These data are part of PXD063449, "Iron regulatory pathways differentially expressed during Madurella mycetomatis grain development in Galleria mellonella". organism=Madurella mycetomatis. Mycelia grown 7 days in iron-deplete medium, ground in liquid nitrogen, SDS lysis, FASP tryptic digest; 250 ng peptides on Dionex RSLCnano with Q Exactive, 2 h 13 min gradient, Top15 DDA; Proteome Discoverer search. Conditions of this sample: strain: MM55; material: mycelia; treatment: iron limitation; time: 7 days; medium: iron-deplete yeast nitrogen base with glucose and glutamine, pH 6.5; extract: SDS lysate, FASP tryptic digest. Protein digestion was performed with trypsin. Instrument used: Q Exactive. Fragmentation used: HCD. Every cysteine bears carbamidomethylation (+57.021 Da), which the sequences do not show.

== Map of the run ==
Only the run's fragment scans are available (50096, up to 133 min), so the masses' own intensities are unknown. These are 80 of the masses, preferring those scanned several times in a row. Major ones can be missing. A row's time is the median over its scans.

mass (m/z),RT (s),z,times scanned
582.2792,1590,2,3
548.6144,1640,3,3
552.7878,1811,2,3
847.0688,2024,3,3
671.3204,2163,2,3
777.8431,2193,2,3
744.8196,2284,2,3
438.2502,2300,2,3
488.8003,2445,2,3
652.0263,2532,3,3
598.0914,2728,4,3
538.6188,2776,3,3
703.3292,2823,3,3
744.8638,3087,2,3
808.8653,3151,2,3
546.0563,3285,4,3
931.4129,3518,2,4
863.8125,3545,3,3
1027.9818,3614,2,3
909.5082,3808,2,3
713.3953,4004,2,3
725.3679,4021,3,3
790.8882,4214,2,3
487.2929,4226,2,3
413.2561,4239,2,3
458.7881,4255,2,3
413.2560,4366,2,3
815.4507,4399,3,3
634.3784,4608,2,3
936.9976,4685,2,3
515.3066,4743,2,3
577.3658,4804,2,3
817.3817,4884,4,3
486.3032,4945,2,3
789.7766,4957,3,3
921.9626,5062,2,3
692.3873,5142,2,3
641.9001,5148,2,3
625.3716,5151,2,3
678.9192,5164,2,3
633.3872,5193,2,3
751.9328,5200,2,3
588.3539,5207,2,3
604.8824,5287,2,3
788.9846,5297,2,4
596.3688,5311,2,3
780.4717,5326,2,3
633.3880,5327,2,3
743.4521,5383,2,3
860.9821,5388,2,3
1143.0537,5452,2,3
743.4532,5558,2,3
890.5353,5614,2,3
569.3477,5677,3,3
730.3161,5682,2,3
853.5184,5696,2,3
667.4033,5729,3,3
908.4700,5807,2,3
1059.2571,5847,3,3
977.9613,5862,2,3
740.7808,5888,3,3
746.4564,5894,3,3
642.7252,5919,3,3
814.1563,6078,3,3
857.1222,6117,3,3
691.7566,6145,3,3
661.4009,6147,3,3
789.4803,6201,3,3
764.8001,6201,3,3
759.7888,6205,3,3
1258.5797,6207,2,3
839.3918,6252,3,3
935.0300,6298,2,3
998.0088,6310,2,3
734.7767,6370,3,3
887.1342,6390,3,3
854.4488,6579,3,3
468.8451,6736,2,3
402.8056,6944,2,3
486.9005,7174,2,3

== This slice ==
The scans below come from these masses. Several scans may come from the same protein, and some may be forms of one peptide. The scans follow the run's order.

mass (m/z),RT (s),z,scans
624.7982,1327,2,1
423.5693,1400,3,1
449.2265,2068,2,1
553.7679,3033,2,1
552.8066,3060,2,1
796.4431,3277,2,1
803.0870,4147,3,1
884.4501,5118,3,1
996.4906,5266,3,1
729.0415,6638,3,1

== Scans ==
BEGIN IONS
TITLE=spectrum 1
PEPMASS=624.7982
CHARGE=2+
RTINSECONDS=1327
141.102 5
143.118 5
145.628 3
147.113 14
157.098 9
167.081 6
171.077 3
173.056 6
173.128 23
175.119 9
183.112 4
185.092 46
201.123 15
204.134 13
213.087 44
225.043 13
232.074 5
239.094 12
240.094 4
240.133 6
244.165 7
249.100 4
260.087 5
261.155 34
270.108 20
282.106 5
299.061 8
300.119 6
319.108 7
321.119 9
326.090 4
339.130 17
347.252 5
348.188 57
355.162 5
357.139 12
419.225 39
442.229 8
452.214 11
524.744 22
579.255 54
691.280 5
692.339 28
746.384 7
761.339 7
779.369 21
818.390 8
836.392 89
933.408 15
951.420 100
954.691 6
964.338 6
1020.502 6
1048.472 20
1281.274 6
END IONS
Annotation: nothing assigned
Best hit: unidentified

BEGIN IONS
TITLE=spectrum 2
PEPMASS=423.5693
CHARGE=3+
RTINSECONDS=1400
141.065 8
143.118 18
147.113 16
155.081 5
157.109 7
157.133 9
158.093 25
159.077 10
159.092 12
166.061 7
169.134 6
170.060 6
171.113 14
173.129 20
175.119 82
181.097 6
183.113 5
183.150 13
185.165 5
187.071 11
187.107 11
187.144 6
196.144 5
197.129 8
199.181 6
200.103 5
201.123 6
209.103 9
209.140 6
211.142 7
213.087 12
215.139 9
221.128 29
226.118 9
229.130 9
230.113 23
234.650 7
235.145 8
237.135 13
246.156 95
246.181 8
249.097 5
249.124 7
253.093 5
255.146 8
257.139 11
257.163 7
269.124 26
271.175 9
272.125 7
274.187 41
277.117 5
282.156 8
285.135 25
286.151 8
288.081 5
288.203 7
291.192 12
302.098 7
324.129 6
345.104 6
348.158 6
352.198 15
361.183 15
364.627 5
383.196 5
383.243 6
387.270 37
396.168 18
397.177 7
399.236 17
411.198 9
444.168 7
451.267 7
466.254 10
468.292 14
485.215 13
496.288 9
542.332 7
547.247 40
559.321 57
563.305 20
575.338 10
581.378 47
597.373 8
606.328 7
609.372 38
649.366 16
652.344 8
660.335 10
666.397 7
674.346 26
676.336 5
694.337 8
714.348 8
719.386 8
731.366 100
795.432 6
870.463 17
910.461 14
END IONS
Annotation:
ion	m/z
y1-H2O	157.109
y1-NH3	158.093
y1	175.119
y3^2	181.097
a2	215.139
y2-NH3	229.130
y2	246.156
int. GED	302.098
y3	361.183
b3	399.236
a4	468.292
b4	496.288
y5	547.247
a5	581.378
b5	609.372
y6	660.335
y8	870.463
Best hit: IERPILGEDAR
Certainty: confident, 99%
Alternatives: none in contention
Source protein: DNA-directed RNA polymerases I and III subunit RPAC1 (MMYC01_204583, A0A175W6X9)

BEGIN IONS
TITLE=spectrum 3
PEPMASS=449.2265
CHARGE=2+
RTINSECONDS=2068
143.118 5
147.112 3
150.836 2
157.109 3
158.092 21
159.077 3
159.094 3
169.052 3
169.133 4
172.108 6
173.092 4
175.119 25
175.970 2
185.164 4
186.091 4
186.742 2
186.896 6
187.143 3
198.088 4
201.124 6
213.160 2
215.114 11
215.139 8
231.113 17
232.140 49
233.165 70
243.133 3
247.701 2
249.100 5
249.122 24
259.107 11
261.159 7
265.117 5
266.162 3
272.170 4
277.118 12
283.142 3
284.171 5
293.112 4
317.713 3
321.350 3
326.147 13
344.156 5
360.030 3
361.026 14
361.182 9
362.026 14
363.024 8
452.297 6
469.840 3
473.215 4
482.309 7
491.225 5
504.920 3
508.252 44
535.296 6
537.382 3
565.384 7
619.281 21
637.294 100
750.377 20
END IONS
Annotation:
ion	m/z
y1-H2O	157.109
y1-NH3	158.092
y1-NH3 13C	159.094
y1	175.119
y2-NH3	215.114
int. IE-CO	215.139
y2	232.140
a2	233.165
int. IE	243.133
int. EF-CO	249.122
int. EF-H2O	259.107
b2	261.159
int. EF	277.118
y3-NH3	344.156
y3	361.182
y4-NH3	491.225
y4	508.252
y5-H2O	619.281
y5	637.294
y6	750.377
Best hit: FIEFEGR
Certainty: confident, 99%
Alternatives: none in contention
Source protein: NADH-ubiquinone oxidoreductase chain 2 (nad2, I6NU21)

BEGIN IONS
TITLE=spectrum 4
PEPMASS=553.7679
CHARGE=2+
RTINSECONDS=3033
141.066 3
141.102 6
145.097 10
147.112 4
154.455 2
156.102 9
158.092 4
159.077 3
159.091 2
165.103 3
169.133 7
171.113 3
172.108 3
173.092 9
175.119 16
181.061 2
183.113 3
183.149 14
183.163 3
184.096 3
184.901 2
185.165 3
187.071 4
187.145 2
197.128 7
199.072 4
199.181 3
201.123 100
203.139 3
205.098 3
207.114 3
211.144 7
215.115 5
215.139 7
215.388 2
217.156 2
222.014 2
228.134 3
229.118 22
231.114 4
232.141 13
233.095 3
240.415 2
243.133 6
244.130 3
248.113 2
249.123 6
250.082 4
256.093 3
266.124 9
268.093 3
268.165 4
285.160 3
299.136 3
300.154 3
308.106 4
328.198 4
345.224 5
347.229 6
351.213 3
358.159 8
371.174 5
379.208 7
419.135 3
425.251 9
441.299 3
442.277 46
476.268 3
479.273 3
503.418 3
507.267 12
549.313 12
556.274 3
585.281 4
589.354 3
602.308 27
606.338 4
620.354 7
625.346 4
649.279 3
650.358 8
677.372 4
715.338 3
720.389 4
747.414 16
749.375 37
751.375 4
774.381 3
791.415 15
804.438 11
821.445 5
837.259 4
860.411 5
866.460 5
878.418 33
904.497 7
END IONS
Annotation:
ion	m/z
y1-NH3	158.092
int. IG	171.113
y1	175.119
int. PI-CO	183.149
a2	201.123
int. PI	211.144
y2-NH3	215.115
int. IE-CO	215.139
b2	229.118
y2	232.141
int. IE	243.133
int. PIG	268.165
int. FC	308.106
y3-NH3	328.198
y3	345.224
b3	358.159
int. CPI	371.174
y4-NH3	425.251
y4	442.277
y5-NH3	585.281
y5	602.308
y6	749.375
y7-H2O	860.411
y7	878.418
Best hit: DIEFCPIGR
Certainty: confident, 99%
Alternatives: none in contention
Source protein: DNA-directed RNA polymerases I and III subunit RPAC1 (MMYC01_204583, A0A175W6X9)
Probable second peptide in the scan: TALTMLELSK (2+, m/z 553.81): y1 147.112, b2 173.092, y3 347.229, y4 476.268, y5 589.354, y7 821.445

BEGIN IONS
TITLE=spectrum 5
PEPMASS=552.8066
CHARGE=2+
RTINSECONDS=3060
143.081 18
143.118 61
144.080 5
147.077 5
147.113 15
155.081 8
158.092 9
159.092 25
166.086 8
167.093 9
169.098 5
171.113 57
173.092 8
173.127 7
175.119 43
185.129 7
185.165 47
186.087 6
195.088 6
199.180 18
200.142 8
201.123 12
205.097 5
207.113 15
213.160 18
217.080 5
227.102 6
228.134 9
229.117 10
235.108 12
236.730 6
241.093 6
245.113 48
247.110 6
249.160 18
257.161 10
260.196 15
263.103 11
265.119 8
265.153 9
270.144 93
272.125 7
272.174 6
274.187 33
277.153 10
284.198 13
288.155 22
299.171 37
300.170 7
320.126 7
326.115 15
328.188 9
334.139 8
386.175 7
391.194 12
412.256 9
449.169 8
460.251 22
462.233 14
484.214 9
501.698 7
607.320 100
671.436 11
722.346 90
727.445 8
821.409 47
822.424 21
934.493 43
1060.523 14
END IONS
Annotation:
ion	m/z
a2	143.118
y1-NH3	158.092
b2	171.113
y1	175.119
int. VL-CO	185.165
int. EV-CO	201.123
int. FG	205.097
int. VL	213.160
int. EV	229.117
int. DF-CO	235.108
y2-NH3	257.161
int. DF	263.103
y2	274.187
b3	284.198
int. DFG	320.126
int. LVD	328.188
int. FGE	334.139
int. DFGE	449.169
y4	460.251
y5	607.320
y6	722.346
y7	821.409
y8	934.493
Best hit: AVLVDFGEVR
Certainty: confident, 99%
Alternatives: none in contention
Source protein: Chromodomain helicase hrp3 (MMYC01_206111, A0A175W0F9)

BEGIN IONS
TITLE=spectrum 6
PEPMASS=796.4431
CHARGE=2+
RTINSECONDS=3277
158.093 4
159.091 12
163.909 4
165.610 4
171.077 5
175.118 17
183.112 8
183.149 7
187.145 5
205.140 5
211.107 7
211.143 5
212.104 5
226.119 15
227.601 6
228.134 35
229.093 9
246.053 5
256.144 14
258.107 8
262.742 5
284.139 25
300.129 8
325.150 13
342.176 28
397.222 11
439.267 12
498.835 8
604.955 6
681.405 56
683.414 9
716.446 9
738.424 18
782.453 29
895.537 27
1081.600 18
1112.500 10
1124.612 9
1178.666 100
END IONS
Annotation:
ion	m/z
y1-NH3	158.093
Imm-W	159.091
y1	175.118
int. PI-CO	183.149
b2-NH3	211.107
int. PI	211.143
int. PQ	226.119
b2	228.134
int. NN	229.093
int. PW-CO	256.144
int. PW	284.139
int. NNA	300.129
b3-NH3	325.150
b3	342.176
int. PWL	397.222
y4-NH3	439.267
y6	681.405
y7	782.453
y8	895.537
y10	1178.666
Best hit: LNNAPWLTPQPIAR picked at isotope +1
Certainty: confident, 99%
Alternatives: none in contention
Source protein: Carnosine synthase 1 (MMYC01_205946, A0A175W462)

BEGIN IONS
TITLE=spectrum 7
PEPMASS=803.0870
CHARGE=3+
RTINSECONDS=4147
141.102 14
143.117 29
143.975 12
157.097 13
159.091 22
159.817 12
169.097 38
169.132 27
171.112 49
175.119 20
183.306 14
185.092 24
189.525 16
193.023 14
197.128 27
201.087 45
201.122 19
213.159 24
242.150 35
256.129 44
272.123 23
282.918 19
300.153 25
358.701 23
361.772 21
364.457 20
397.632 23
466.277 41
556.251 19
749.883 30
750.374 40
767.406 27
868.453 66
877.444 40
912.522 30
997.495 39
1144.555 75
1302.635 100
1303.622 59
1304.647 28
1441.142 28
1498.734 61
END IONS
Annotation:
ion	m/z
int. PA-CO	141.102
a2	143.117
int. SP-CO	157.097
int. PA	169.097
int. PV-CO	169.132
b2	171.112
y1	175.119
int. SP	185.092
int. PV	197.128
int. AE	201.087
int. ALG	242.150
int. PAS	256.129
int. AEA	272.123
b3	300.153
y3	466.277
y13^2	749.883
y6-NH3	750.374
y6	767.406
y7	868.453
y16^2	877.444
y8	997.495
y9	1144.555
y11	1302.635
y13	1498.734
Best hit: VAEALGLPASPVSAFETSVDKYR
Certainty: confident, 99%
Alternatives: none in contention
Source protein: Carnosine synthase 1 (MMYC01_205946, A0A175W462)

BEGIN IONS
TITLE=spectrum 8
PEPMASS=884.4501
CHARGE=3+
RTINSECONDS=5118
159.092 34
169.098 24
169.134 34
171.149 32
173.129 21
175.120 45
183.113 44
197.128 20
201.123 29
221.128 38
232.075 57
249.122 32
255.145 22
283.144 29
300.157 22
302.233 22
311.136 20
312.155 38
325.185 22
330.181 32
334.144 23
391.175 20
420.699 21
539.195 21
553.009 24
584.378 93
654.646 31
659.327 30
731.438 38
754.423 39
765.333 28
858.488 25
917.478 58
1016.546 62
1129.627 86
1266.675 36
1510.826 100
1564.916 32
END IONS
Annotation:
ion	m/z
int. PV-CO	169.134
a2	173.129
y1	175.120
b2-H2O	183.113
int. PV	197.128
b2	201.123
int. TF-CO	221.128
int. TF	249.122
y2-NH3	255.145
int. FY-CO	283.144
int. FY	311.136
int. DPV	312.155
b3-H2O	330.181
y7	754.423
y8	917.478
y9	1016.546
y10	1129.627
y11	1266.675
y13	1510.826
Best hit: VTFYDPVDGFPFHLVYGQTPVPR
Certainty: probable, 90%
Alternatives: none in contention
Source protein: Metapyrocatechase 2 (MMYC01_207013, A0A175VVM0)

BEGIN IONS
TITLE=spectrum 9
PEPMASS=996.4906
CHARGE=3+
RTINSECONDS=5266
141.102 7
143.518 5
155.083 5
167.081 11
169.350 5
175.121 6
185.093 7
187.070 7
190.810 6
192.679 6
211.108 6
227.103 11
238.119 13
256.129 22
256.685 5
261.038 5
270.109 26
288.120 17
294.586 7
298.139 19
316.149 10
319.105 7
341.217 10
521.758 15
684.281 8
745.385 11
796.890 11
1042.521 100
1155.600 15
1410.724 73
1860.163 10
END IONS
Annotation:
ion	m/z
int. SP-H2O	167.081
y1	175.121
int. SP	185.093
b2	187.070
int. PE	227.103
int. PSA-H2O	238.119
int. PSA	256.129
b3-H2O	270.109
b3	288.120
int. PEA	298.139
int. TVD	316.149
y9^2	521.758
int. PAEEQE	684.281
y6	745.385
y9	1042.521
y10	1155.600
y13	1410.724
Best hit: DATVDDTFSPEALTLPSALPAEEQEIAR picked at isotope +1
Certainty: probable, 90%
Alternatives: none in contention
Source protein: Carnosine synthase 1 (MMYC01_205946, A0A175W462)

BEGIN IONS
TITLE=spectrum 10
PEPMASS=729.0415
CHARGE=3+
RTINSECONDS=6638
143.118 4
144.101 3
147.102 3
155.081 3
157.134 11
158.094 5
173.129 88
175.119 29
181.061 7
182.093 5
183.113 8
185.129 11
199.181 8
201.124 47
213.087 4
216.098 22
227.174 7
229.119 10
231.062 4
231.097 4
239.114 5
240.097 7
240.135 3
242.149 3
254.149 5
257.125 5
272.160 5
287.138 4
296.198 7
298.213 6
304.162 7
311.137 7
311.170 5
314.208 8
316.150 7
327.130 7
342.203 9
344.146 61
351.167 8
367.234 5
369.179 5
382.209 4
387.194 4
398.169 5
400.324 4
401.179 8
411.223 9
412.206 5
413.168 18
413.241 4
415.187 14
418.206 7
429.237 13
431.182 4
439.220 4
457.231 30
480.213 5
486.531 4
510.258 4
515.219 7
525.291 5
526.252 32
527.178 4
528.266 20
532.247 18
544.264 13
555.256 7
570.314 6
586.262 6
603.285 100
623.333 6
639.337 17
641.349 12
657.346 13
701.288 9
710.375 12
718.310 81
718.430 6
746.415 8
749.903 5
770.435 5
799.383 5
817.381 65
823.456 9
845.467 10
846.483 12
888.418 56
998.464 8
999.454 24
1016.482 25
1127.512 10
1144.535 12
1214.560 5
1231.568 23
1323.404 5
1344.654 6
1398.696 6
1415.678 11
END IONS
Annotation:
ion	m/z
int. IA-CO	157.134
y1-NH3	158.094
a2	173.129
y1	175.119
b2-H2O	183.113
int. IA	185.129
int. II-CO	199.181
b2	201.124
int. SQ	216.098
int. II	227.174
int. ID	229.119
int. DD	231.062
int. ALS-H2O	254.149
int. QQ	257.125
int. ALS	272.160
y2-NH3	287.138
b3-H2O	296.198
int. LIA	298.213
y2	304.162
b3	314.208
int. IID	342.203
int. IDD	344.146
y3-NH3	401.179
b4-H2O	411.223
int. DLIA	413.241
y3	418.206
b4	429.237
int. IIDD	457.231
y4-NH3	515.219
b5-H2O	526.252
y4	532.247
b5	544.264
y5-NH3	586.262
y5	603.285
b6-H2O	639.337
b6	657.346
y6-NH3	701.288
y6	718.310
b7	770.435
y7	817.381
b8-H2O	823.456
y8	888.418
y9-H2O	998.464
y9-NH3	999.454
y9	1016.482
y10-NH3	1127.512
y10	1144.535
y11	1231.568
y12	1344.654
y13	1415.678
Best hit: SIIDDLIALSQQAVDANNER
Certainty: confident, 99%
Alternatives: none in contention
Source protein: Chromodomain helicase hrp3 (MMYC01_206111, A0A175W0F9)

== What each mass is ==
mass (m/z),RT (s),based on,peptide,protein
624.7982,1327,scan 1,unassigned,-
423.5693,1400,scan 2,IERPILGEDAR,DNA-directed RNA polymerases I and III subunit RPAC1 (A0A175W6X9)
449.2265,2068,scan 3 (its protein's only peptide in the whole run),FIEFEGR,nad2 (rests on one peptide)
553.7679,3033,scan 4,DIEFCPIGR,DNA-directed RNA polymerases I and III subunit RPAC1 (A0A175W6X9)
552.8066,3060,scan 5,AVLVDFGEVR,Chromodomain helicase hrp3 (A0A175W0F9)
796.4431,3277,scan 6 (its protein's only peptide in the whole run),LNNAPWLTPQPIAR picked at isotope +1,Carnosine synthase 1 (A0A175W462) (rests on one peptide)
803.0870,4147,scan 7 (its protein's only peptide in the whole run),VAEALGLPASPVSAFETSVDKYR,Carnosine synthase 1 (A0A175W462) (rests on one peptide)
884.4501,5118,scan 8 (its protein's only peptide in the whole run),VTFYDPVDGFPFHLVYGQTPVPR,Metapyrocatechase 2 (A0A175VVM0) (rests on one peptide)
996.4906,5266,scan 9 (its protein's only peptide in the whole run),DATVDDTFSPEALTLPSALPAEEQEIAR picked at isotope +1,Carnosine synthase 1 (A0A175W462) (rests on one peptide)
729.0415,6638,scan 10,SIIDDLIALSQQAVDANNER,Chromodomain helicase hrp3 (A0A175W0F9)

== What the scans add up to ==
- Scans 2 and 4: 2 peptides of DNA-directed RNA polymerases I and III subunit RPAC1 (MMYC01_204583, A0A175W6X9). These scans cover residues 185-193 and 255-265 of its 374 residues.
- Scans 5 and 10: 2 peptides of Chromodomain helicase hrp3 (MMYC01_206111, A0A175W0F9). These scans cover residues 1153-1172 and 1191-1200 of its 1671 residues.
- Scans 6, 7 and 9: 3 peptides of Carnosine synthase 1 (MMYC01_205946, A0A175W462). These scans cover residues 242-255, 351-373 and 490-517 of its 732 residues.